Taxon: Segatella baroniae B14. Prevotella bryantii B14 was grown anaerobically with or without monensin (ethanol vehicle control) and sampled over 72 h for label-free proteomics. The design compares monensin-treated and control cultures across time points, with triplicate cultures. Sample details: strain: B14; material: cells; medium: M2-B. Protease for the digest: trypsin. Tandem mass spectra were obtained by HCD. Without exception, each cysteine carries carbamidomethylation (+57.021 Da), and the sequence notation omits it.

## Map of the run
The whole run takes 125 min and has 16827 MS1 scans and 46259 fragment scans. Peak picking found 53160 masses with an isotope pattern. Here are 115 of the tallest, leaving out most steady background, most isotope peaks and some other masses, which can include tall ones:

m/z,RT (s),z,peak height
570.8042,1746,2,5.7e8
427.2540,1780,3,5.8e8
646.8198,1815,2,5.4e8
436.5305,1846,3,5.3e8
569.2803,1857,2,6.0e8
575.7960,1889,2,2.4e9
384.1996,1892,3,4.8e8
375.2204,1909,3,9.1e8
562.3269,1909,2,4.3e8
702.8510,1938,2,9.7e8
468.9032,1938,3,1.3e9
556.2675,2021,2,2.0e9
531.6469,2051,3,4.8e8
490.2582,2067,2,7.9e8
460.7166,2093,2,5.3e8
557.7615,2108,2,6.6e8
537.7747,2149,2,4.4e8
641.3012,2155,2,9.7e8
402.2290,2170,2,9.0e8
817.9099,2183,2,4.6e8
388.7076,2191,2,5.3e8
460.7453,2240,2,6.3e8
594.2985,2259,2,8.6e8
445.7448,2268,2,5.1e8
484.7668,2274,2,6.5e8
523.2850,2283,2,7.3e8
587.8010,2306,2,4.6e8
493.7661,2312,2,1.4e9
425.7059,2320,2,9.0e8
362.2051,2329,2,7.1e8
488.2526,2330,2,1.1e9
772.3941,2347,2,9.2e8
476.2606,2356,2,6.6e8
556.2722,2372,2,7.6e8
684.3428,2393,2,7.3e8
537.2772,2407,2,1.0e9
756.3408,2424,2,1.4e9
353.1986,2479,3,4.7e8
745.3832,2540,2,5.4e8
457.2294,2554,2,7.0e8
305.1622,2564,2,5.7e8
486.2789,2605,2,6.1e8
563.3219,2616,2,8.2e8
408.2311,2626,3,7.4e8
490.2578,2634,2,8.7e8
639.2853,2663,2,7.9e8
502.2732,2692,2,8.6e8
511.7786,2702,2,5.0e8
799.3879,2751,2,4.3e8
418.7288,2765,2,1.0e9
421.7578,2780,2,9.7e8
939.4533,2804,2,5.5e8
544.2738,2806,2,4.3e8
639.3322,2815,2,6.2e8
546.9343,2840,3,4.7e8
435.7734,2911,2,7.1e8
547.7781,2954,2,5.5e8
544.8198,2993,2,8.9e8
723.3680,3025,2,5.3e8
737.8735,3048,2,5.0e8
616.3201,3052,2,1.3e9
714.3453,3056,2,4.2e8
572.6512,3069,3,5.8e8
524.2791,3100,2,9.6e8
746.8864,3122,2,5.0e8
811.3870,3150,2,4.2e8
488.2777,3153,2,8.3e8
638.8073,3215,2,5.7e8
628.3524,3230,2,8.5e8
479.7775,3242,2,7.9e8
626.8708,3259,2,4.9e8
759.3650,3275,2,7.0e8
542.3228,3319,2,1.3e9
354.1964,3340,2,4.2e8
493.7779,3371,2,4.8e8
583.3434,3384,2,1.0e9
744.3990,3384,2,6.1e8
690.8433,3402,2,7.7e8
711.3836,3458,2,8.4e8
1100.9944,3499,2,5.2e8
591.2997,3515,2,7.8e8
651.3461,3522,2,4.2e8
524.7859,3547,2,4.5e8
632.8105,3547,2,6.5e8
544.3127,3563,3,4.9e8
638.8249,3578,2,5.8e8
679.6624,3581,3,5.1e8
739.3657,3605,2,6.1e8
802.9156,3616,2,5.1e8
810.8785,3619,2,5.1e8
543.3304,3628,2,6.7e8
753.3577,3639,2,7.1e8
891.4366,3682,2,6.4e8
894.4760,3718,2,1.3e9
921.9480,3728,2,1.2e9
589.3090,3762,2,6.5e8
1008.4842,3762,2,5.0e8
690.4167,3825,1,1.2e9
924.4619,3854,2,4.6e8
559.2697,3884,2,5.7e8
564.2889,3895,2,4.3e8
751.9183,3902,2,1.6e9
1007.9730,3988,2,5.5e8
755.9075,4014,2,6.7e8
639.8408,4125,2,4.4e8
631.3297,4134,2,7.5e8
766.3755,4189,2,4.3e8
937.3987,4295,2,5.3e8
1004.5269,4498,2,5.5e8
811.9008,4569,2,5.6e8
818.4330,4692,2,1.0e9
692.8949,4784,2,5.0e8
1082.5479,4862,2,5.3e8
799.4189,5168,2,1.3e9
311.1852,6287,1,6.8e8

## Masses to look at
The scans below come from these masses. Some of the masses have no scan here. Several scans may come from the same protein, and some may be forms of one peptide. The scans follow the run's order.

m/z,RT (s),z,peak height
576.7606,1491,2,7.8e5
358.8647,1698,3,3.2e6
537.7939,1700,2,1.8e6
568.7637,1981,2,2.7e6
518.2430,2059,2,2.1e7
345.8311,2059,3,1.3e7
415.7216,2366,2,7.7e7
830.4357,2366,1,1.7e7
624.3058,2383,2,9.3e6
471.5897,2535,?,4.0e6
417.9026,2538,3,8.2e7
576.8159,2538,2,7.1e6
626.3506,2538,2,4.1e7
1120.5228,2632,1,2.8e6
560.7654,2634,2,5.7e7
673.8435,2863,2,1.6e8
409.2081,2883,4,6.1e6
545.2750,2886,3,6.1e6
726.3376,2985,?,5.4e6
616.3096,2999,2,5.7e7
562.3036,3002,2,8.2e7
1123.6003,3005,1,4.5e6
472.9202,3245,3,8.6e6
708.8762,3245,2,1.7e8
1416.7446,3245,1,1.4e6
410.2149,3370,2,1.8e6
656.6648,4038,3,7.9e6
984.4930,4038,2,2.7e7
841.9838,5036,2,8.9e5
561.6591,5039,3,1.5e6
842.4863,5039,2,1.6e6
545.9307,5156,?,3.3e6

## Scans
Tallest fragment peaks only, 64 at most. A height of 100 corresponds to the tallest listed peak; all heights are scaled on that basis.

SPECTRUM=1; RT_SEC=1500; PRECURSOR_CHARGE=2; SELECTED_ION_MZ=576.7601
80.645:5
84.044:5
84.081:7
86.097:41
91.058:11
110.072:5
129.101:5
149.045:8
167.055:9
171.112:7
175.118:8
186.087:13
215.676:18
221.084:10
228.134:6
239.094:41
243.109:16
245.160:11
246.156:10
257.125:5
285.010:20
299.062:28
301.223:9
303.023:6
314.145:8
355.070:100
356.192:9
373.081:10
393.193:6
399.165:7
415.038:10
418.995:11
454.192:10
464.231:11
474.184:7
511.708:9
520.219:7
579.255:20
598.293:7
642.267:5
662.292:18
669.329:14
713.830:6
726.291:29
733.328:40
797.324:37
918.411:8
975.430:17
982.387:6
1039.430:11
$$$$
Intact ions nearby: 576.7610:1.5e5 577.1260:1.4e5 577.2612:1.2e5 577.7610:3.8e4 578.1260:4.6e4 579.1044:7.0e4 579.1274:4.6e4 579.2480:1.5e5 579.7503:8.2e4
Peptide call: IGGQAM[Oxidation]DAM[Oxidation]AR
Match confidence: 99%
Other candidates: none found
Identified fragments:
- 84.044: Imm-Q-NH3
- 86.097: Imm-L/I
- 171.112: b2+
- 175.118: y1+
- 228.134: b3+
- 243.109: int. GGQ
- 246.156: y2+
- 257.125: int. GQA
- 314.145: int. GGQA
- 356.192: b4+
- 393.193: y3+
- 399.165: y7++
- 454.192: y8-H2O++
- 464.231: y4+
- 511.708: y10-NH3++
- 520.219: y10++
- 579.255: y5+
- 662.292: y6-CH4SO+
- 726.291: y6+
- 733.328: y7-CH4SO+
- 797.324: y7+
- 918.411: y9-CH4SO+
- 975.430: y10-CH4SO+
- 1039.430: y10+

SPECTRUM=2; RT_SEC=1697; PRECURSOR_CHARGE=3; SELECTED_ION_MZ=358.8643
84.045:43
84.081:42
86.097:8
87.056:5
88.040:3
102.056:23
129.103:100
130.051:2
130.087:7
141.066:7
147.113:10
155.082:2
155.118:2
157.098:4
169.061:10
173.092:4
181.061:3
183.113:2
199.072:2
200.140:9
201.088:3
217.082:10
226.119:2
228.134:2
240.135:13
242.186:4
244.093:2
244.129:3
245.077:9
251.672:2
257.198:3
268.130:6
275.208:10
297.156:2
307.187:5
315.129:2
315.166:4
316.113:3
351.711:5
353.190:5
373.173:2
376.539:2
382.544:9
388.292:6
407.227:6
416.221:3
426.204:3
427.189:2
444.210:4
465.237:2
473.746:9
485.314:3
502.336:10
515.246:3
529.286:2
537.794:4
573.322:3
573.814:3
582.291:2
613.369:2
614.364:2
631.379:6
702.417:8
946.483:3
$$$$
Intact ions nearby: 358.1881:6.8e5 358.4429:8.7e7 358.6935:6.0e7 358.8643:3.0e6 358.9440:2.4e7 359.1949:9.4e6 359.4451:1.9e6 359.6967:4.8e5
Peptide call: TDKQNLIDK
Match confidence: 90%
Other candidates: none found
Identified fragments:
- 84.045: Imm-Q-NH3
- 84.081: Imm-K-NH3
- 86.097: Imm-L/I
- 87.056: Imm-N
- 88.040: Imm-D
- 129.103: y1-H2O+
- 130.087: y1-NH3+
- 147.113: y1+
- 173.092: b3++
- 199.072: b2-H2O+
- 217.082: b2+
- 244.129: y2-H2O+
- 353.190: prec-NH3+++
- 407.227: b7++
- 537.794: prec++

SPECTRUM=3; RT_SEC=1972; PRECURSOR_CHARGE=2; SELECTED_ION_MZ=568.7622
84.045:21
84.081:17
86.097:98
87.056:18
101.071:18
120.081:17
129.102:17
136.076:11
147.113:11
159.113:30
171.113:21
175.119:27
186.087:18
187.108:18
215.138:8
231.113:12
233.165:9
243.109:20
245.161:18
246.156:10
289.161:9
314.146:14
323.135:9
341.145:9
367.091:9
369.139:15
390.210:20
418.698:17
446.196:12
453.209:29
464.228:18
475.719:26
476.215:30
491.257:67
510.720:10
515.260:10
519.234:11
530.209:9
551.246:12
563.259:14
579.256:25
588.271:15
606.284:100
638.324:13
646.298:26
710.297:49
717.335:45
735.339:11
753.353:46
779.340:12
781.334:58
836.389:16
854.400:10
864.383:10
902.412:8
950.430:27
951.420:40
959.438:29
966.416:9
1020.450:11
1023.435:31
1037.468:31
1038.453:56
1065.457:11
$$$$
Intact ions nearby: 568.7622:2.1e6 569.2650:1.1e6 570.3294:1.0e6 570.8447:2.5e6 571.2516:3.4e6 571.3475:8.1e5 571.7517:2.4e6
Compared with scan 1, the neutral mass is about 16.00 Da lighter. Shared peaks include that scan's b2+, y1+, y2+, y4+ and y5+. Moved by the same mass: scan 1's y6+ to 710.297, y7+ to 781.334, y10+ to 1023.435.
Peptide call: IGGQAMDAM[Oxidation]AR
Match confidence: 98%
Other candidates: none found
Identified fragments:
- 84.045: Imm-Q-NH3
- 86.097: Imm-L/I
- 101.071: Imm-Q
- 171.113: b2+
- 175.119: y1+
- 243.109: int. GGQ
- 246.156: y2+
- 314.146: int. GGQA
- 446.196: y8-H2O++
- 464.228: y4+
- 515.260: y5-CH4SO+
- 579.256: y5+
- 646.298: y6-CH4SO+
- 710.297: y6+
- 717.335: y7-CH4SO+
- 781.334: y7+
- 902.412: y9-CH4SO+
- 959.438: y10-CH4SO+
- 966.416: y9+
- 1023.435: y10+

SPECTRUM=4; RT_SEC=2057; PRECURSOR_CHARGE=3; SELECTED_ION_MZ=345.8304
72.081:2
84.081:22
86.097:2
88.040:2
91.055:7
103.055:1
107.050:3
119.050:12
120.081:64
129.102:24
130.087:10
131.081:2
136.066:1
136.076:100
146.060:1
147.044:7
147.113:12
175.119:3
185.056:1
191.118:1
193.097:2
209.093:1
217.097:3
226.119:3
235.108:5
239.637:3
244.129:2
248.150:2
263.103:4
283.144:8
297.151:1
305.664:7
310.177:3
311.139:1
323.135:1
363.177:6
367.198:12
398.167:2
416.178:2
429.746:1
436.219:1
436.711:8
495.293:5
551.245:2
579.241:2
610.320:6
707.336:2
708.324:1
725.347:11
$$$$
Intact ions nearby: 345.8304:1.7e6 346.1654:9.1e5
Peptide call: YFDDKGYK
Match confidence: 99%
Other candidates: none found
Identified fragments:
- 84.081: Imm-K-NH3
- 88.040: Imm-D
- 120.081: Imm-F
- 129.102: y1-H2O+
- 130.087: y1-NH3+
- 136.076: Imm-Y
- 147.113: y1+
- 235.108: int. FD-CO
- 239.637: y4-NH3++
- 244.129: int. DK
- 248.150: y4++
- 263.103: int. FD
- 283.144: a2+
- 297.151: y5-NH3++
- 305.664: y5++
- 310.177: y2+
- 311.139: b2+
- 363.177: y6++
- 367.198: y3+
- 398.167: a3+
- 416.178: int. DDKG
- 436.711: y7++
- 495.293: y4+
- 610.320: y5+
- 707.336: y6-H2O+
- 708.324: y6-NH3+
- 725.347: y6+

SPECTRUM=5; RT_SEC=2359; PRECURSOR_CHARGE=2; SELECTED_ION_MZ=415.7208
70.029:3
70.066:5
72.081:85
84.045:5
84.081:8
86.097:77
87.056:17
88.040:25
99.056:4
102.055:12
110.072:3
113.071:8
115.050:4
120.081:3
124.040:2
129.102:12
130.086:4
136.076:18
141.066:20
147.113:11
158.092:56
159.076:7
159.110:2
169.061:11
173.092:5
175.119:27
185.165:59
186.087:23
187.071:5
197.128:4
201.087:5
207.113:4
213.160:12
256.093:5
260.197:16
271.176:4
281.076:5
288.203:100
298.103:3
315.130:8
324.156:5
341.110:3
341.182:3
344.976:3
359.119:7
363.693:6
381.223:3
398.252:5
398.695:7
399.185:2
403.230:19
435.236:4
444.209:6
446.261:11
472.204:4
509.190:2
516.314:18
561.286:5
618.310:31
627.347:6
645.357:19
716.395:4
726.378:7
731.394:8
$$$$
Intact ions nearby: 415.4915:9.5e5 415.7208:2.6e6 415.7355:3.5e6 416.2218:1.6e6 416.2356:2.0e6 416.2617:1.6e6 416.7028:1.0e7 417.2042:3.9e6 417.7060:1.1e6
Peptide call: NAEIDIR
Match confidence: 99%
Other candidates: none found
Identified fragments:
- 84.045: Imm-E-H2O
- 86.097: Imm-L/I
- 87.056: a1+
- 88.040: Imm-D
- 102.055: Imm-E
- 158.092: a2+
- 169.061: b2-NH3+
- 173.092: int. AE-CO
- 175.119: y1+
- 186.087: b2+
- 201.087: int. AE
- 271.176: y2-NH3+
- 288.203: y2+
- 298.103: b3-NH3+
- 315.130: b3+
- 403.230: y3+
- 516.314: y4+
- 627.347: y5-H2O+
- 645.357: y5+
- 716.395: y6+

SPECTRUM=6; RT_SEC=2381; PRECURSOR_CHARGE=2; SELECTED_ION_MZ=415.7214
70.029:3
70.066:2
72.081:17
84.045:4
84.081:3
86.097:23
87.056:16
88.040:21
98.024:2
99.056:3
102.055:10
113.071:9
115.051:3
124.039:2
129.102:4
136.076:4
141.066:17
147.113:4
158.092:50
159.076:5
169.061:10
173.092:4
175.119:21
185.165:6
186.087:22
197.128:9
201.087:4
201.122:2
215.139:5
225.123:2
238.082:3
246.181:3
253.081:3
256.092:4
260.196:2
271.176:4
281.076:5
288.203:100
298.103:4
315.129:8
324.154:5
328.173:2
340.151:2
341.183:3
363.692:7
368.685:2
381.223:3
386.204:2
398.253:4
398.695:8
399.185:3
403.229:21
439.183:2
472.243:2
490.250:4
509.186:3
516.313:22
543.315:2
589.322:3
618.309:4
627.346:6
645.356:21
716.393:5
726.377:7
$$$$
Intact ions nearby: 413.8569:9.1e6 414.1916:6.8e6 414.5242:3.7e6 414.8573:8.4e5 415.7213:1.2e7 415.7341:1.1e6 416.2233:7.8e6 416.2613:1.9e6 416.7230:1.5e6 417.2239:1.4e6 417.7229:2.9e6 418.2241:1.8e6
Same precursor as scan 5 and at about the same time. The peaks in common include scan 5's b2+, b3+, y1+, y2+, y3+, y4+, y5+ and y6+.
Peptide call: NAEIDIR
Match confidence: 99%
Other candidates: none found
Identified fragments:
- 84.045: Imm-E-H2O
- 86.097: Imm-L/I
- 87.056: a1+
- 88.040: Imm-D
- 102.055: Imm-E
- 158.092: a2+
- 169.061: b2-NH3+
- 173.092: int. AE-CO
- 175.119: y1+
- 186.087: b2+
- 201.087: int. AE
- 271.176: y2-NH3+
- 288.203: y2+
- 298.103: b3-NH3+
- 315.129: b3+
- 386.204: y3-NH3+
- 403.229: y3+
- 516.313: y4+
- 627.346: y5-H2O+
- 645.356: y5+
- 716.393: y6+

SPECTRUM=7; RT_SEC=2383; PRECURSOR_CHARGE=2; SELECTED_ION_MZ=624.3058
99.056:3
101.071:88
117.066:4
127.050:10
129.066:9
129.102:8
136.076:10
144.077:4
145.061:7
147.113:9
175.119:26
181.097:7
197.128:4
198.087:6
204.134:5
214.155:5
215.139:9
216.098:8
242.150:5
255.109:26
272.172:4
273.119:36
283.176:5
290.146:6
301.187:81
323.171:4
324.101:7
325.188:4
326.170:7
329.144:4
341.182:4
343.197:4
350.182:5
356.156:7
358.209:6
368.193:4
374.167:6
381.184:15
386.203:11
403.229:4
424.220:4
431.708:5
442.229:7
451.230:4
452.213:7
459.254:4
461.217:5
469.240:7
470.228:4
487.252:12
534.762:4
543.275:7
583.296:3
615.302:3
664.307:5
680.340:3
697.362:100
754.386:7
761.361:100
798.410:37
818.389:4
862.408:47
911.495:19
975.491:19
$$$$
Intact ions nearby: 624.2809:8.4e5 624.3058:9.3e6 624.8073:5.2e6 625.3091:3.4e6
Peptide call: GSQLTPNM[Oxidation]IDR
Match confidence: 99%
Other candidates: none found
Identified fragments:
- 101.071: Imm-Q
- 117.066: a2+
- 127.050: b2-H2O+
- 145.061: b2+
- 175.119: y1+
- 197.128: int. LT-H2O
- 198.087: int. SQ-H2O
- 214.155: int. QL-CO
- 215.139: int. LT
- 216.098: int. SQ
- 242.150: int. QL
- 255.109: b3-H2O+
- 273.119: b3+
- 290.146: y2+
- 325.188: int. QLT-H2O
- 343.197: int. QLT
- 358.209: a4+
- 368.193: b4-H2O+
- 381.184: y6++
- 386.203: b4+
- 403.229: y3+
- 431.708: y7++
- 459.254: a5+
- 469.240: b5-H2O+
- 470.228: b5-NH3+
- 487.252: b5+
- 543.275: y9-H2O++
- 615.302: prec-H2O++
- 664.307: y5+
- 680.340: b7-H2O+
- 697.362: y6-CH4SO+
- 761.361: y6+
- 798.410: y7-CH4SO+
- 862.408: y7+
- 911.495: y8-CH4SO+
- 975.491: y8+

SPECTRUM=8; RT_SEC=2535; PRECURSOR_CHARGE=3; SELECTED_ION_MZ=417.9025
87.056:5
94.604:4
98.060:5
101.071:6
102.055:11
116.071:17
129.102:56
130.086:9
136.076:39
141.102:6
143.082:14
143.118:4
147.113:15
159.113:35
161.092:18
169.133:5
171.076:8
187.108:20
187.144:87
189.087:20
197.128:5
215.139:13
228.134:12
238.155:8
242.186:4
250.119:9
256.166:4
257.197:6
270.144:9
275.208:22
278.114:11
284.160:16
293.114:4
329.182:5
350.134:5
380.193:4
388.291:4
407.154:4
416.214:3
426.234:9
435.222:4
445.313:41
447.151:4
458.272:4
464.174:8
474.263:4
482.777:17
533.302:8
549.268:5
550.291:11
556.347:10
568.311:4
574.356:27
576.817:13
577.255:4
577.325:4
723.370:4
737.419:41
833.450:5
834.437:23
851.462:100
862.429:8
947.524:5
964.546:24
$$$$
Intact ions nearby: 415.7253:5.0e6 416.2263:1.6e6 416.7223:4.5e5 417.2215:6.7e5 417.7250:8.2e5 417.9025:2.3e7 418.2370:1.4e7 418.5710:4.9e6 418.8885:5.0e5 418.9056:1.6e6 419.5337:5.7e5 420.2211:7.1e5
Peptide call: VSTINYEGLKK
Match confidence: 99%
Other candidates: none found
Identified fragments:
- 87.056: Imm-N
- 102.055: Imm-E
- 129.102: y1-H2O+
- 130.086: y1-NH3+
- 136.076: Imm-Y
- 147.113: y1+
- 159.113: a2+
- 161.092: int. ST-CO
- 171.076: int. ST-H2O
- 187.108: b2+
- 187.144: int. TI-CO
- 189.087: int. ST
- 197.128: int. TI-H2O
- 215.139: int. TI
- 228.134: int. IN
- 242.186: int. LK
- 250.119: int. NY-CO
- 257.197: y2-H2O+
- 270.144: b3-H2O+
- 275.208: y2+
- 278.114: int. NY
- 293.114: int. YE
- 329.182: int. TIN
- 350.134: int. YEG
- 388.291: y3+
- 407.154: int. NYE
- 416.214: int. STIN
- 426.234: y7++
- 445.313: y4+
- 464.174: int. NYEG
- 474.263: y8-NH3++
- 482.777: y8++
- 533.302: y9++
- 556.347: y5-H2O+
- 574.356: y5+
- 576.817: y10++
- 737.419: y6+
- 833.450: y7-H2O+
- 834.437: y7-NH3+
- 851.462: y7+
- 947.524: y8-NH3+
- 964.546: y8+

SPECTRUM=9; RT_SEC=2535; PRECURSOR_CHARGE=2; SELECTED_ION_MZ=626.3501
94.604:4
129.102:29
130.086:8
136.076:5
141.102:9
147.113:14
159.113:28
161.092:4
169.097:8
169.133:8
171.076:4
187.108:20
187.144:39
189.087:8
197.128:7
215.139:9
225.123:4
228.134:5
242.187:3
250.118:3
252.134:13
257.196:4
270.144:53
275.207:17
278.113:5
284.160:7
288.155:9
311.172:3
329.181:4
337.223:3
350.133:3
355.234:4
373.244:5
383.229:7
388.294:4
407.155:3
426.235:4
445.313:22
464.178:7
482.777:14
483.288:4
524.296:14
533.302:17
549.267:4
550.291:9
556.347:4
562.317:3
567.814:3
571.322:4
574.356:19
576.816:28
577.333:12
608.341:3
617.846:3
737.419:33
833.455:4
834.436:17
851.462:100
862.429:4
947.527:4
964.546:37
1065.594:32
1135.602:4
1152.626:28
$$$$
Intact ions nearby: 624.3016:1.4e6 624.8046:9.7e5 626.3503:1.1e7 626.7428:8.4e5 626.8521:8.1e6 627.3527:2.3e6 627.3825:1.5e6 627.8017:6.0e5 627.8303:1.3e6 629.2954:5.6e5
The same neutral mass as scan 8, at another charge and at about the same time. Shared peaks include scan 8's y5+, y6+, y7+, y7++, y8+, y8++, y9++ and y10++.
Peptide call: VSTINYEGLKK
Match confidence: 99%
Other candidates: none found
Identified fragments:
- 129.102: y1-H2O+
- 130.086: y1-NH3+
- 136.076: Imm-Y
- 147.113: y1+
- 159.113: a2+
- 161.092: int. ST-CO
- 169.097: b2-H2O+
- 171.076: int. ST-H2O
- 187.108: b2+
- 187.144: int. TI-CO
- 189.087: int. ST
- 197.128: int. TI-H2O
- 215.139: int. TI
- 228.134: int. IN
- 242.187: int. LK
- 250.118: int. NY-CO
- 257.196: y2-H2O+
- 270.144: b3-H2O+
- 275.207: y2+
- 278.113: int. NY
- 288.155: b3+
- 311.172: int. TIN-H2O
- 329.181: int. TIN
- 350.133: int. YEG
- 383.229: b4-H2O+
- 388.294: y3+
- 407.155: int. NYE
- 426.235: y7++
- 445.313: y4+
- 464.178: int. NYEG
- 482.777: y8++
- 524.296: y9-H2O++
- 533.302: y9++
- 556.347: y5-H2O+
- 567.814: y10-H2O++
- 574.356: y5+
- 576.816: y10++
- 737.419: y6+
- 833.455: y7-H2O+
- 834.436: y7-NH3+
- 851.462: y7+
- 947.527: y8-NH3+
- 964.546: y8+
- 1065.594: y9+
- 1135.602: y10-NH3+
- 1152.626: y10+

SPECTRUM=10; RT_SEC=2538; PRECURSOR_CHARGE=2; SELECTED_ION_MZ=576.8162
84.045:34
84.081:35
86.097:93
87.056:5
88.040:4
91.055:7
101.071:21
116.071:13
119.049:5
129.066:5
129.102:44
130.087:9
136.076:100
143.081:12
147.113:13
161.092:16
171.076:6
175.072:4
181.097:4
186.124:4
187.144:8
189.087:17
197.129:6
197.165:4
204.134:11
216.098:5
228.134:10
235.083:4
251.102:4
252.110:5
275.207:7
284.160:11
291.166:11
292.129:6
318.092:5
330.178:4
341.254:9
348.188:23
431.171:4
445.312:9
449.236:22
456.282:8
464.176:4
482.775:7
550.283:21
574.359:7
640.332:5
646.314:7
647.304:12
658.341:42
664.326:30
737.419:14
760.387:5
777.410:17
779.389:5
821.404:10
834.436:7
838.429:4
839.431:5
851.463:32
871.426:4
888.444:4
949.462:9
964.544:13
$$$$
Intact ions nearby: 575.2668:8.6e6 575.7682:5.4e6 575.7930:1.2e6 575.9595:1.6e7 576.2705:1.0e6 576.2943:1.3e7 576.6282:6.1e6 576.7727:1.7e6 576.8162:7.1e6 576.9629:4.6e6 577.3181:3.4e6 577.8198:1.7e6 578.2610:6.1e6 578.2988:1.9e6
Compared with scan 9, this peptide measures about 99.07 Da lighter. The two peak together, so the shorter may have broken off the longer in the ion source. Shared peaks include that scan's y1+, y2+, y4+, y5+, y6+, y7+, y8+ and y8++. Shifted by that mass: that scan's b3+ to 189.087 (b2+ here).
Peptide call: STINYEGLKK
Match confidence: 99%
Other candidates: none found
Identified fragments:
- 84.045: Imm-E-H2O
- 84.081: Imm-K-NH3
- 86.097: Imm-L/I
- 87.056: Imm-N
- 129.102: y1-H2O+
- 130.087: y1-NH3+
- 136.076: Imm-Y
- 147.113: y1+
- 161.092: a2+
- 171.076: b2-H2O+
- 189.087: b2+
- 228.134: int. IN
- 275.207: y2+
- 284.160: b3-H2O+
- 445.312: y4+
- 464.176: int. NYEG
- 482.775: y8++
- 574.359: y5+
- 737.419: y6+
- 834.436: y7-NH3+
- 851.463: y7+
- 964.544: y8+

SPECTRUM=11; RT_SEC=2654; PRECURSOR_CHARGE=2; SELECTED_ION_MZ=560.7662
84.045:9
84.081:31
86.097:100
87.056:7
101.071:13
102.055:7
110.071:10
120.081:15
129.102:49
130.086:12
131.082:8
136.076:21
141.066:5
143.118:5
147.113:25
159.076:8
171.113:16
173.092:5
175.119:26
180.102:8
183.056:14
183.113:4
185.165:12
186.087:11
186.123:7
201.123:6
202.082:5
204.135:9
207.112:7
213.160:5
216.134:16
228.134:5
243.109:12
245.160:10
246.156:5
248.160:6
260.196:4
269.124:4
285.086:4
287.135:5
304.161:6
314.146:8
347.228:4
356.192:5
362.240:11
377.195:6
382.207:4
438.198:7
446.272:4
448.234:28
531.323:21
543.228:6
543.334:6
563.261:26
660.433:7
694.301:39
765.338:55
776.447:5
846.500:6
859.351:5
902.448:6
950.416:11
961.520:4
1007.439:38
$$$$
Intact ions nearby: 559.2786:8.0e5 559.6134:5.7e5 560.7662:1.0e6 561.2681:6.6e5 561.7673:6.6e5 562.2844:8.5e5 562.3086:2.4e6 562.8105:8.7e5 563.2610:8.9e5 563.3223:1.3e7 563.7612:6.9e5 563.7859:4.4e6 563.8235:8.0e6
Relative to scan 3, this peptide measures about 15.99 Da lighter. Shared peaks include scan 3's b2+, y1+ and y2+. Moved by the same mass: that scan's y4+ to 448.234, y5+ to 563.261, y6+ to 694.301, y7+ to 765.338, y9+ to 950.416.
Peptide call: IGGQAMDAMAR
Match confidence: 99%
Other candidates: none found
Identified fragments:
- 84.045: Imm-Q-NH3
- 86.097: Imm-L/I
- 101.071: Imm-Q
- 143.118: a2+
- 171.113: b2+
- 175.119: y1+
- 186.087: int. GQ
- 228.134: b3+
- 243.109: int. GGQ
- 246.156: y2+
- 314.146: int. GGQA
- 356.192: b4+
- 377.195: y3+
- 438.198: y8-H2O++
- 448.234: y4+
- 563.261: y5+
- 694.301: y6+
- 765.338: y7+
- 950.416: y9+
- 1007.439: y10+

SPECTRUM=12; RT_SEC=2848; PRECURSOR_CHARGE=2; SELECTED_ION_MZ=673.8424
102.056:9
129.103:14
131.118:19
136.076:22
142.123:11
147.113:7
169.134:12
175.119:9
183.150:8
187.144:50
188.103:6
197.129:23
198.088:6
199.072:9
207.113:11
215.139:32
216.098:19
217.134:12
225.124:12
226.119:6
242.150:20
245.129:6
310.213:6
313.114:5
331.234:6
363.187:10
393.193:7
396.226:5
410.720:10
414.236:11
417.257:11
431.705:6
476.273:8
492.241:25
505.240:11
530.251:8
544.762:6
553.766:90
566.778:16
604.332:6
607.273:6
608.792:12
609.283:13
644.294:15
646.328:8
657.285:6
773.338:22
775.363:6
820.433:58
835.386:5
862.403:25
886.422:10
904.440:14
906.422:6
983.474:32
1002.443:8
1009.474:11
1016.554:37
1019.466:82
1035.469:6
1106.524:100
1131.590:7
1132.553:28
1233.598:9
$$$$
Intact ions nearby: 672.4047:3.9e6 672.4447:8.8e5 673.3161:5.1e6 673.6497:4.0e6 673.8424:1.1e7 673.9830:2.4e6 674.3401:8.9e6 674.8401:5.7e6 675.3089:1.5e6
Peptide call: ITIDGNEQLTDK
Match confidence: 99%
Other candidates: none found
Identified fragments:
- 102.056: Imm-E
- 129.103: y1-H2O+
- 147.113: y1+
- 187.144: a2+
- 197.129: b2-H2O+
- 215.139: b2+
- 310.213: b3-H2O+
- 363.187: y3+
- 476.273: y4+
- 566.778: y10++
- 604.332: y5+
- 608.792: y11-NH3++
- 886.422: y8-H2O+
- 904.440: y8+
- 1002.443: y9-NH3+
- 1019.466: y9+
- 1132.553: y10+
- 1233.598: y11+
Apparently also in the isolation window: YADKEIDAEPLENHMSR (3+, m/z 673.32): y1+ 175.119, y3+ 393.193, y4+ 530.251, b5+ 607.273, y5+ 644.294, y6+ 773.338, b7+ 835.386, b8+ 906.422, y8+ 983.474, b9+ 1035.469

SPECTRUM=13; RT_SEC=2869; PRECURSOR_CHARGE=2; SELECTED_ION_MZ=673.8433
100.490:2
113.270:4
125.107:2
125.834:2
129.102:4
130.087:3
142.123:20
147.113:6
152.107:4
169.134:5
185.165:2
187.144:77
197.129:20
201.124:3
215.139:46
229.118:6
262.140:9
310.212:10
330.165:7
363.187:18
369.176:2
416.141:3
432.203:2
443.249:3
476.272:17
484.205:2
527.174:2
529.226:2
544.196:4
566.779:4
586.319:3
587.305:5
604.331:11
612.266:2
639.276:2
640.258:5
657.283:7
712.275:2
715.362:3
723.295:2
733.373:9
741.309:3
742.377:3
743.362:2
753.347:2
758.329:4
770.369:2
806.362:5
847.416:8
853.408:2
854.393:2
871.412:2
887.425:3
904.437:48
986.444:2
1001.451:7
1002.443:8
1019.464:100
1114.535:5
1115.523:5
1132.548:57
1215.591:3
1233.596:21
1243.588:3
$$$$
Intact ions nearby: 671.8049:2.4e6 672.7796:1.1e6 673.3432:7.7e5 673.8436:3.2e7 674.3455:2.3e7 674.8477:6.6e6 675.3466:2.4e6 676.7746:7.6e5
Same precursor as scan 12 and at about the same time. Shared peaks include scan 12's y3+, y4+, y5+, y8+, y9+, y10+, y10++ and y11+.
Peptide call: ITIDGNEQLTDK
Match confidence: 99%
Other candidates: none found
Identified fragments:
- 129.102: y1-H2O+
- 130.087: y1-NH3+
- 147.113: y1+
- 187.144: a2+
- 197.129: b2-H2O+
- 201.124: int. ID-CO
- 215.139: b2+
- 229.118: int. ID
- 262.140: y2+
- 310.212: b3-H2O+
- 330.165: int. TID
- 363.187: y3+
- 416.141: int. DGNE
- 443.249: b4+
- 476.272: y4+
- 566.779: y10++
- 586.319: y5-H2O+
- 587.305: y5-NH3+
- 604.331: y5+
- 715.362: y6-H2O+
- 733.373: y6+
- 743.362: b7+
- 847.416: y7+
- 853.408: b8-H2O+
- 854.393: b8-NH3+
- 871.412: b8+
- 904.437: y8+
- 1001.451: y9-H2O+
- 1002.443: y9-NH3+
- 1019.464: y9+
- 1114.535: y10-H2O+
- 1115.523: y10-NH3+
- 1132.548: y10+
- 1215.591: y11-H2O+
- 1233.596: y11+

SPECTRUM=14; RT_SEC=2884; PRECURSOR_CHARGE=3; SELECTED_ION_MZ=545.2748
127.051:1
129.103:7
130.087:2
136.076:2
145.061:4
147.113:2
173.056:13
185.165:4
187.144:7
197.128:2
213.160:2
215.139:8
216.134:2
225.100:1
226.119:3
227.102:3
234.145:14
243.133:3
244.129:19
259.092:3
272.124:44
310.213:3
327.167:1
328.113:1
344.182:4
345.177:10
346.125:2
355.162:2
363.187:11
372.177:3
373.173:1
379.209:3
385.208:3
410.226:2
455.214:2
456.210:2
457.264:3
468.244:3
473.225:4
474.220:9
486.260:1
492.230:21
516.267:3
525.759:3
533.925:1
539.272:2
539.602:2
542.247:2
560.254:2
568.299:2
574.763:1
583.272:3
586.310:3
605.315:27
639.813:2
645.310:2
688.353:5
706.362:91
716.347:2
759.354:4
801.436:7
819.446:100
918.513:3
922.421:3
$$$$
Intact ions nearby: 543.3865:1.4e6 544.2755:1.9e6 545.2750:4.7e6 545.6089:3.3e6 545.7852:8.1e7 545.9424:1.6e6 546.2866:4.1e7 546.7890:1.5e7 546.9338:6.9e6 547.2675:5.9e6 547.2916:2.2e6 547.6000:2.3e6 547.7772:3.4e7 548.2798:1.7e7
Peptide call: QNLIDKYNEHGFR
Match confidence: 90%
Other candidates: none found
Identified fragments:
- 136.076: Imm-Y
- 225.100: b2-H2O+
- 379.209: y3+
- 516.267: y4+
- 525.759: y8++
- 539.272: prec-H2O+++
- 539.602: prec-NH3+++
- 574.763: y9-NH3++
- 583.272: y9++
- 639.813: y10++
- 645.310: y5+
- 759.354: y6+
- 922.421: y7+

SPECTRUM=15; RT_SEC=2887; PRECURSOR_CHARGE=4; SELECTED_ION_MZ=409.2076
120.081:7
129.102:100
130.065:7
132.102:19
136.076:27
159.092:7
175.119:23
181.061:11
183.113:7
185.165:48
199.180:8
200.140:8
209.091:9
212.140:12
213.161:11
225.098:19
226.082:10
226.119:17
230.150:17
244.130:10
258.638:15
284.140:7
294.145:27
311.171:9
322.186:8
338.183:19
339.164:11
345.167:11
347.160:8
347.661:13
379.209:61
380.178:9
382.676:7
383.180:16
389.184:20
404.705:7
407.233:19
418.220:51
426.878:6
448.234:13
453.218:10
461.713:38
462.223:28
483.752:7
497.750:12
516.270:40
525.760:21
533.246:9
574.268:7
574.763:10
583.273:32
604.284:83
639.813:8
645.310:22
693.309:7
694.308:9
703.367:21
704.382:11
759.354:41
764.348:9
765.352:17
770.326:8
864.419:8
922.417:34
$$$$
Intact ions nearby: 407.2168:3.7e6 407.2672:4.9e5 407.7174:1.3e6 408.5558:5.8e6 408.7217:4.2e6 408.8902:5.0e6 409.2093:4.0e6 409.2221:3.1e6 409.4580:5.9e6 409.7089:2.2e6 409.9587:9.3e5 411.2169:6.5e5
Same neutral mass as scan 14, at another charge and at about the same time. The peaks in common include scan 14's y3+, y4+, y5+, y6+, y7+, y8++, y9++ and y10++.
Peptide call: QNLIDKYNEHGFR
Match confidence: 99%
Other candidates: none found
Identified fragments:
- 120.081: Imm-F
- 136.076: Imm-Y
- 175.119: y1+
- 225.098: b2-H2O+
- 226.082: b2-NH3+
- 244.130: int. DK
- 258.638: y4++
- 322.186: y2+
- 338.183: b3-H2O+
- 339.164: b3-NH3+
- 379.209: y3+
- 380.178: y6++
- 389.184: y9+++
- 404.705: prec-H2O++++
- 426.878: y10+++
- 461.713: y7++
- 516.270: y4+
- 525.760: y8++
- 574.268: y9-H2O++
- 574.763: y9-NH3++
- 583.273: y9++
- 639.813: y10++
- 645.310: y5+
- 759.354: y6+
- 922.417: y7+

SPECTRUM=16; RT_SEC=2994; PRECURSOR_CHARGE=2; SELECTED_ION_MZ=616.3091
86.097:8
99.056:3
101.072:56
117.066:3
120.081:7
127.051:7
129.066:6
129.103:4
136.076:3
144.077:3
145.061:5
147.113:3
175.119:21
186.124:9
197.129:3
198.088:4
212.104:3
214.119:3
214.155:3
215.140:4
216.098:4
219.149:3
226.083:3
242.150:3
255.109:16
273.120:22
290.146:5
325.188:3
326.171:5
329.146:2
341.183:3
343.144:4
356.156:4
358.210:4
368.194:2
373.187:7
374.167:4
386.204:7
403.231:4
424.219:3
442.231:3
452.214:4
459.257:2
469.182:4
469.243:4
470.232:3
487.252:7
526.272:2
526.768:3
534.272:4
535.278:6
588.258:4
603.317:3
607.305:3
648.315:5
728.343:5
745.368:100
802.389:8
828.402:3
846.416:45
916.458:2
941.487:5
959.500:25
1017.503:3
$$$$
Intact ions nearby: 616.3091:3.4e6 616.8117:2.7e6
Compared with scan 7, this peptide measures about 15.99 Da lighter. The peaks in common include that scan's b2+, b3+, b4+, b5+, y1+, y2+ and y3+. Moved by the same mass, divided by the ion's charge: scan 7's y5+ to 648.315, y6+ to 745.368, y6++ to 373.187, y7+ to 846.416, y8+ to 959.500.
Peptide call: GSQLTPNMIDR
Match confidence: 99%
Other candidates: none found
Identified fragments:
- 86.097: Imm-L/I
- 101.072: Imm-Q
- 117.066: a2+
- 127.051: b2-H2O+
- 145.061: b2+
- 175.119: y1+
- 197.129: int. LT-H2O
- 198.088: int. SQ-H2O
- 212.104: int. PN
- 214.155: int. QL-CO
- 215.140: int. LT
- 216.098: int. SQ
- 242.150: int. QL
- 255.109: b3-H2O+
- 273.120: b3+
- 290.146: y2+
- 343.144: int. PNM
- 358.210: a4+
- 368.194: b4-H2O+
- 373.187: y6++
- 386.204: b4+
- 403.231: y3+
- 459.257: a5+
- 469.243: b5-H2O+
- 487.252: b5+
- 534.272: y4+
- 535.278: y9-H2O++
- 607.305: prec-H2O++
- 648.315: y5+
- 728.343: y6-NH3+
- 745.368: y6+
- 828.402: y7-H2O+
- 846.416: y7+
- 941.487: y8-H2O+
- 959.500: y8+

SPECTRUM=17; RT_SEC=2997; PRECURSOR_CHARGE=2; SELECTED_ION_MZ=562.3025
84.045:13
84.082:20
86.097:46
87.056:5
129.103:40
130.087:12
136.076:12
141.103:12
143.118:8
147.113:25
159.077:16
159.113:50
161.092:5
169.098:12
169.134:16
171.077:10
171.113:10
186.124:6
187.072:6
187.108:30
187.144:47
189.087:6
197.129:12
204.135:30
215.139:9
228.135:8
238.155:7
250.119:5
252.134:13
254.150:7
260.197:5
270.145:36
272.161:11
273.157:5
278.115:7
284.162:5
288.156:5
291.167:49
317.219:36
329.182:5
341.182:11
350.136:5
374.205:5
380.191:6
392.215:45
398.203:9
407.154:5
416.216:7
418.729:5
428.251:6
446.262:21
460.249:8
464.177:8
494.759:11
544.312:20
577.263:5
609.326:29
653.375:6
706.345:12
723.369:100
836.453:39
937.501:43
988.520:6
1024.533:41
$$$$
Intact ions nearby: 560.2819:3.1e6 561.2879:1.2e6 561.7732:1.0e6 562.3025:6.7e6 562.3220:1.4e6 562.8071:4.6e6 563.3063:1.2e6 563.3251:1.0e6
Compared with scan 9, the neutral mass is about 128.10 Da lighter. Shared peaks include scan 9's b2+, b3+ and y1+. Shifted by that mass: that scan's y3+ to 260.197 (y2+ here), y4+ to 317.219 (y3+ here), y5+ to 446.262 (y4+ here), y6+ to 609.326 (y5+ here), y7+ to 723.369 (y6+ here).
Peptide call: VSTINYEGLK
Match confidence: 99%
Other candidates: none found
Identified fragments:
- 84.045: Imm-E-H2O
- 84.082: Imm-K-NH3
- 86.097: Imm-L/I
- 87.056: Imm-N
- 129.103: y1-H2O+
- 130.087: y1-NH3+
- 136.076: Imm-Y
- 143.118: int. GL-CO
- 147.113: y1+
- 159.077: int. EG-CO
- 159.113: a2+
- 161.092: int. ST-CO
- 169.098: b2-H2O+
- 171.077: int. ST-H2O
- 171.113: int. GL
- 187.072: int. EG
- 187.108: b2+
- 187.144: int. TI-CO
- 189.087: int. ST
- 197.129: int. TI-H2O
- 215.139: int. TI
- 228.135: int. IN
- 250.119: int. NY-CO
- 260.197: y2+
- 270.145: b3-H2O+
- 278.115: int. NY
- 288.156: b3+
- 317.219: y3+
- 329.182: int. TIN
- 350.136: int. YEG
- 407.154: int. NYE
- 416.216: int. STIN
- 418.729: y7++
- 428.251: y4-H2O+
- 446.262: y4+
- 460.249: y8-H2O++
- 464.177: int. NYEG
- 609.326: y5+
- 706.345: y6-NH3+
- 723.369: y6+
- 836.453: y7+
- 937.501: y8+
- 1024.533: y9+

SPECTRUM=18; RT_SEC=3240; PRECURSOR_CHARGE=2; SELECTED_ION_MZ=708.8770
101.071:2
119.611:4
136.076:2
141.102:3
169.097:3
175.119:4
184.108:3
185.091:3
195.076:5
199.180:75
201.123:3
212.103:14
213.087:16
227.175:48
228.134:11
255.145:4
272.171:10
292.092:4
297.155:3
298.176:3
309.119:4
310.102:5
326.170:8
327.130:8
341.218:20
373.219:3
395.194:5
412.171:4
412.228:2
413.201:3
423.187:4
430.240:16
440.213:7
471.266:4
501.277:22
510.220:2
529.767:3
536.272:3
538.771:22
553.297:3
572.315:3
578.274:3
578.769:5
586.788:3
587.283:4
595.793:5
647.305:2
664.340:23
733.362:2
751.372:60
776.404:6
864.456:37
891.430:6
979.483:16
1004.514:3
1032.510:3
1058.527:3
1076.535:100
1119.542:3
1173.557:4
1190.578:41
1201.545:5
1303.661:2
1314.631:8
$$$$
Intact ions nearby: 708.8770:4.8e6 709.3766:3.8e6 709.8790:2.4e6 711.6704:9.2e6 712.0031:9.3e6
Peptide call: IINPDISYAGTPR
Match confidence: 99%
Other candidates: none found
Identified fragments:
- 136.076: Imm-Y
- 175.119: y1+
- 184.108: int. NP-CO
- 185.091: int. PD-CO
- 199.180: a2+
- 201.123: int. IS
- 212.103: int. NP
- 213.087: int. PD
- 227.175: b2+
- 228.134: int. IN
- 255.145: y2-NH3+
- 272.171: y2+
- 326.170: int. PDI
- 327.130: int. NPD
- 341.218: b3+
- 373.219: y3+
- 412.228: y4-H2O+
- 413.201: int. PDIS
- 430.240: y4+
- 440.213: int. INPD
- 501.277: y5+
- 529.767: y10-H2O++
- 536.272: b5-NH3+
- 538.771: y10++
- 553.297: b5+
- 586.788: y11-H2O++
- 587.283: y11-NH3++
- 595.793: y11++
- 647.305: int. PDISYA
- 664.340: y6+
- 733.362: y7-H2O+
- 751.372: y7+
- 864.456: y8+
- 979.483: y9+
- 1058.527: y10-H2O+
- 1076.535: y10+
- 1173.557: y11-NH3+
- 1190.578: y11+
- 1303.661: y12+

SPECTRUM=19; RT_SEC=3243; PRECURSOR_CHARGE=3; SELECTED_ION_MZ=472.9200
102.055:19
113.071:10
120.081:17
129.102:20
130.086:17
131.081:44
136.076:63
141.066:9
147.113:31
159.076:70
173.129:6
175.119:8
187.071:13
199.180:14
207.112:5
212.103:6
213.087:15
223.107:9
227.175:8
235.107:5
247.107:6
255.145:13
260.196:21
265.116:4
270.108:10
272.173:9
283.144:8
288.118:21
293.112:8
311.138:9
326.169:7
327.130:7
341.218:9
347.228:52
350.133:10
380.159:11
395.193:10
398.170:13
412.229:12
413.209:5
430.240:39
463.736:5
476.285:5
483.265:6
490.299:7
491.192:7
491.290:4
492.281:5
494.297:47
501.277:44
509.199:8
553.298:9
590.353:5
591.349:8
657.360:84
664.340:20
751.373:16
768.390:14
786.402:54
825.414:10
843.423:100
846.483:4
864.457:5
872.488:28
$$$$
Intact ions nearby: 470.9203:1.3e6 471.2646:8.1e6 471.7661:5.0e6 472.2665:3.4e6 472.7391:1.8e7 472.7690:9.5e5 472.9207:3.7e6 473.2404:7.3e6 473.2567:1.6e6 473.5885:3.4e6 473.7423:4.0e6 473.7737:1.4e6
The same neutral mass as scan 18, at another charge and at about the same time. Shared peaks include scan 18's b5+, y1+, y2+, y4+, y5+, y6+, y7+ and y8+.
Peptide call: IINPDISYAGTPR
Match confidence: 99%
Other candidates: none found
Identified fragments:
- 136.076: Imm-Y
- 175.119: y1+
- 199.180: a2+
- 207.112: y4-NH3++
- 227.175: b2+
- 255.145: y2-NH3+
- 272.173: y2+
- 326.169: int. PDI
- 327.130: int. NPD
- 341.218: b3+
- 412.229: y4-H2O+
- 430.240: y4+
- 483.265: y5-H2O+
- 501.277: y5+
- 553.298: b5+
- 664.340: y6+
- 751.373: y7+
- 864.457: y8+
Apparently also in the isolation window: TGEYFSLK (2+, m/z 472.74): y1+ 147.113, b2+ 159.076, y2+ 260.196, b3+ 288.118, y3+ 347.228, y4+ 494.297, y5+ 657.360, y6+ 786.402, y7+ 843.423

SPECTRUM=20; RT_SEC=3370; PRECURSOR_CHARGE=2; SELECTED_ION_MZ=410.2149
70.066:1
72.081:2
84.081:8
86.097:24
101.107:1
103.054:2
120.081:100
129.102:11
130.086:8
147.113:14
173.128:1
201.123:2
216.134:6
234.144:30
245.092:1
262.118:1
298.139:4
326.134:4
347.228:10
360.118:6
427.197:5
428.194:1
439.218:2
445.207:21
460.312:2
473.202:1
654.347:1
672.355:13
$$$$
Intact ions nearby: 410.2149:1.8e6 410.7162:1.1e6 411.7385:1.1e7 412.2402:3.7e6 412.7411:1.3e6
Peptide call: no confident match

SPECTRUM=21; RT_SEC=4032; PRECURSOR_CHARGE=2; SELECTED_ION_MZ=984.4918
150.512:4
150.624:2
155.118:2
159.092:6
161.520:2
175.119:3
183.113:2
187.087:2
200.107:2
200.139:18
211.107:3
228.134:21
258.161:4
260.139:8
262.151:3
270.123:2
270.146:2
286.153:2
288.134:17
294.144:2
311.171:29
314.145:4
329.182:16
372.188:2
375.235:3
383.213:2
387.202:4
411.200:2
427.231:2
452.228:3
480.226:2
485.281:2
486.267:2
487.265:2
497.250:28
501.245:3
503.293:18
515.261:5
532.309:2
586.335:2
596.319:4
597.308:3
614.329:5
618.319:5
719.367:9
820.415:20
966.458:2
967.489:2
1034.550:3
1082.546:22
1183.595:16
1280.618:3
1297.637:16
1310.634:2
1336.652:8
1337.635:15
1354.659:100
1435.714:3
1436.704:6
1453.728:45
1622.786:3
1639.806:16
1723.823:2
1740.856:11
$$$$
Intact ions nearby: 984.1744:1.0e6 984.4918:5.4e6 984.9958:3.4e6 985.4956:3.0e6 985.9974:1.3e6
Peptide call: NITWVGNTVYTTDQLSR
Match confidence: 99%
Other candidates: none found
Identified fragments:
- 159.092: Imm-W
- 175.119: y1+
- 200.139: a2+
- 211.107: b2-NH3+
- 228.134: b2+
- 258.161: int. WV-CO
- 260.139: int. TW-CO
- 262.151: y2+
- 270.123: int. TW-H2O
- 286.153: int. WV
- 288.134: int. TW
- 311.171: b3-H2O+
- 329.182: b3+
- 372.188: int. VGNT
- 375.235: y3+
- 387.202: int. TWV
- 485.281: y4-H2O+
- 486.267: y4-NH3+
- 487.265: a4+
- 497.250: b4-H2O+
- 503.293: y4+
- 515.261: b4+
- 586.335: a5+
- 596.319: b5-H2O+
- 597.308: b5-NH3+
- 614.329: b5+
- 618.319: y5+
- 719.367: y6+
- 820.415: y7+
- 966.458: y8-NH3+
- 1082.546: y9+
- 1183.595: y10+
- 1280.618: y11-NH3+
- 1297.637: y11+
- 1336.652: y12-H2O+
- 1337.635: y12-NH3+
- 1354.659: y12+
- 1435.714: y13-H2O+
- 1436.704: y13-NH3+
- 1453.728: y13+
- 1622.786: y14-NH3+
- 1639.806: y14+
- 1723.823: y15-NH3+
- 1740.856: y15+

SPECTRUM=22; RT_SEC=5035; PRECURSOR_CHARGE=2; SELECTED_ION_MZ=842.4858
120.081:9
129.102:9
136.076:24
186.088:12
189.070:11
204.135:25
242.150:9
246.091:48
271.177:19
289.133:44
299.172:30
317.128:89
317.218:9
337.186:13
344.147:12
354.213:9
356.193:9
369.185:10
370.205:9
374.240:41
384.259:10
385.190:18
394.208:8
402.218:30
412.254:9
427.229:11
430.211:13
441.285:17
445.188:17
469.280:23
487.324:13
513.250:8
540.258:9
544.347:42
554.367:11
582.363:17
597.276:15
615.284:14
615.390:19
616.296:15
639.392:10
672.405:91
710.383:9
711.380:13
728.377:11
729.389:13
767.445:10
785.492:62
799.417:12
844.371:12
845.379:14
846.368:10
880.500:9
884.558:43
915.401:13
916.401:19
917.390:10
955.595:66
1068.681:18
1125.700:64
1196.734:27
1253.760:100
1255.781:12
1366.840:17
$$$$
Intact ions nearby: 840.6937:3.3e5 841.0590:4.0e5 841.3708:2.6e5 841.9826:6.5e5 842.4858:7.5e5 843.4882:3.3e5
Peptide call: MGGAIGAGLAVIGAGIGIGK isolated at M+1
Match confidence: 99%
Other candidates: none found
Identified fragments:
- 129.102: y1-H2O+
- 186.088: int. GGA
- 189.070: b2+
- 204.135: y2+
- 242.150: int. GAI
- 246.091: b3+
- 289.133: a4+
- 299.172: int. GGAI
- 317.128: b4+
- 317.218: y3+
- 374.240: y4+
- 402.218: a5+
- 430.211: b5+
- 487.324: y5+
- 540.258: b7-H2O+
- 544.347: y6+
- 597.276: b8-H2O+
- 615.390: y7+
- 672.405: y8+
- 728.377: b9+
- 785.492: y9+
- 799.417: b10+
- 884.558: y10+
- 955.595: y11+
- 1068.681: y12+
- 1125.700: y13+
- 1196.734: y14+
- 1253.760: y15+
- 1366.840: y16+

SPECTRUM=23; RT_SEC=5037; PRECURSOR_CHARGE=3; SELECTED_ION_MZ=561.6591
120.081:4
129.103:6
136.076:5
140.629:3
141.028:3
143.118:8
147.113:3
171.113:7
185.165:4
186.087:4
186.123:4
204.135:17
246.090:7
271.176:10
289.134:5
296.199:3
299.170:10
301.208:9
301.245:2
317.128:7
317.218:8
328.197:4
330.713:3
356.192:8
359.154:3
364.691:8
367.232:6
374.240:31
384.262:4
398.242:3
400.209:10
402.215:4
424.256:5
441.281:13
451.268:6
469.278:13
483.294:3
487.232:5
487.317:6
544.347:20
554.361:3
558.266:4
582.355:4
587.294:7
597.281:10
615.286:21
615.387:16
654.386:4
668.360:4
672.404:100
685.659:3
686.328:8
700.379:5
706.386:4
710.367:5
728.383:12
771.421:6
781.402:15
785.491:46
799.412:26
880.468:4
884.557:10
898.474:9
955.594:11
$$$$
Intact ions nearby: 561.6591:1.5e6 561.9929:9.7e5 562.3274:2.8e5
Peptide call: MGGAIGAGLAVIGAGIGIGK
Match confidence: 99%
Other candidates: none found
Identified fragments:
- 129.103: y1-H2O+
- 143.118: int. IG-CO
- 147.113: y1+
- 171.113: int. IG
- 186.087: int. GGA
- 186.123: y2-H2O+
- 204.135: y2+
- 246.090: b3+
- 289.134: a4+
- 299.170: int. GGAI
- 317.128: b4+
- 317.218: y3+
- 328.197: y8-NH3++
- 374.240: y4+
- 487.232: b6+
- 487.317: y5+
- 544.347: y6+
- 558.266: b7+
- 587.294: a8+
- 597.281: b8-H2O+
- 615.286: b8+
- 615.387: y7+
- 672.404: y8+
- 700.379: a9+
- 710.367: b9-H2O+
- 728.383: b9+
- 771.421: a10+
- 781.402: b10-H2O+
- 785.491: y9+
- 799.412: b10+
- 880.468: b11-H2O+
- 884.557: y10+
- 898.474: b11+
- 955.594: y11+

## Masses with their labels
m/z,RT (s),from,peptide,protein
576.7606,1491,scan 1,IGGQAM[Oxidation]DAM[Oxidation]AR,atpE
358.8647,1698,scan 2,TDKQNLIDK,Putative outer membrane protein (D8DZS0)
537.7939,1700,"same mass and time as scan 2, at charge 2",TDKQNLIDK,Putative outer membrane protein (D8DZS0)
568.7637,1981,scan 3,IGGQAMDAM[Oxidation]AR,atpE
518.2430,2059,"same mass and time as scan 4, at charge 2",YFDDKGYK,Putative outer membrane protein (D8DZS0)
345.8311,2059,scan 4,YFDDKGYK,Putative outer membrane protein (D8DZS0)
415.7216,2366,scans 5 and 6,NAEIDIR,Putative outer membrane protein (D8DZS0)
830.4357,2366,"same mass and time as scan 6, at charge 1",NAEIDIR,Putative outer membrane protein (D8DZS0)
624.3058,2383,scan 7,GSQLTPNM[Oxidation]IDR,Putative outer membrane protein (D8DZS0)
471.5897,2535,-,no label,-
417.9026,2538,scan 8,VSTINYEGLKK,Putative outer membrane protein (D8DZS0)
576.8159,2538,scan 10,STINYEGLKK,Putative outer membrane protein (D8DZS0)
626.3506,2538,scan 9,VSTINYEGLKK,Putative outer membrane protein (D8DZS0)
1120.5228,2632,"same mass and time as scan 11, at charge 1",IGGQAMDAMAR,atpE
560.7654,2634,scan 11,IGGQAMDAMAR,atpE
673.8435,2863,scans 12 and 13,ITIDGNEQLTDK,Putative outer membrane protein (D8DZS0)
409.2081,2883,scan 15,QNLIDKYNEHGFR,Putative outer membrane protein (D8DZS0)
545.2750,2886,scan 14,QNLIDKYNEHGFR,Putative outer membrane protein (D8DZS0)
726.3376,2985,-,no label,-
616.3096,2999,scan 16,GSQLTPNMIDR,Putative outer membrane protein (D8DZS0)
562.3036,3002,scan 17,VSTINYEGLK,Putative outer membrane protein (D8DZS0)
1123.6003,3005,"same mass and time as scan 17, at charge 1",VSTINYEGLK,Putative outer membrane protein (D8DZS0)
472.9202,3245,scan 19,IINPDISYAGTPR,Putative outer membrane protein (D8DZS0)
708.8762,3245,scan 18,IINPDISYAGTPR,Putative outer membrane protein (D8DZS0)
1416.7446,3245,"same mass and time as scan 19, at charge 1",IINPDISYAGTPR,Putative outer membrane protein (D8DZS0)
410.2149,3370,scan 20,no label,-
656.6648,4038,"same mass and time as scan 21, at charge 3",NITWVGNTVYTTDQLSR,Putative outer membrane protein (D8DZS0)
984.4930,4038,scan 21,NITWVGNTVYTTDQLSR,Putative outer membrane protein (D8DZS0)
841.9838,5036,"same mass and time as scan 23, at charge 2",MGGAIGAGLAVIGAGIGIGK,atpE
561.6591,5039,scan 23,MGGAIGAGLAVIGAGIGIGK,atpE
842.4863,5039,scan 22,MGGAIGAGLAVIGAGIGIGK isolated at M+1,atpE
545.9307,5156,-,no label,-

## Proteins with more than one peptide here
- Scans 1, 3, 11, 22 and 23: 2 peptides of ATP synthase subunit c (atpE, D8DW40, Segatella baroniae). These scans cover residues 14-44 of its 81 residues.
- Scans 2, 4, 5, 6, 7, 8, 9, 10, 12, 13, 14, 15, 16, 17, 18, 19 and 21: 11 peptides of Putative outer membrane protein (PBR_0535, D8DZS0, Segatella baroniae). These scans cover residues 17-29, 108-118, 133-143, 151-165, 193-204, 241-256 and 289-305 of its 688 residues.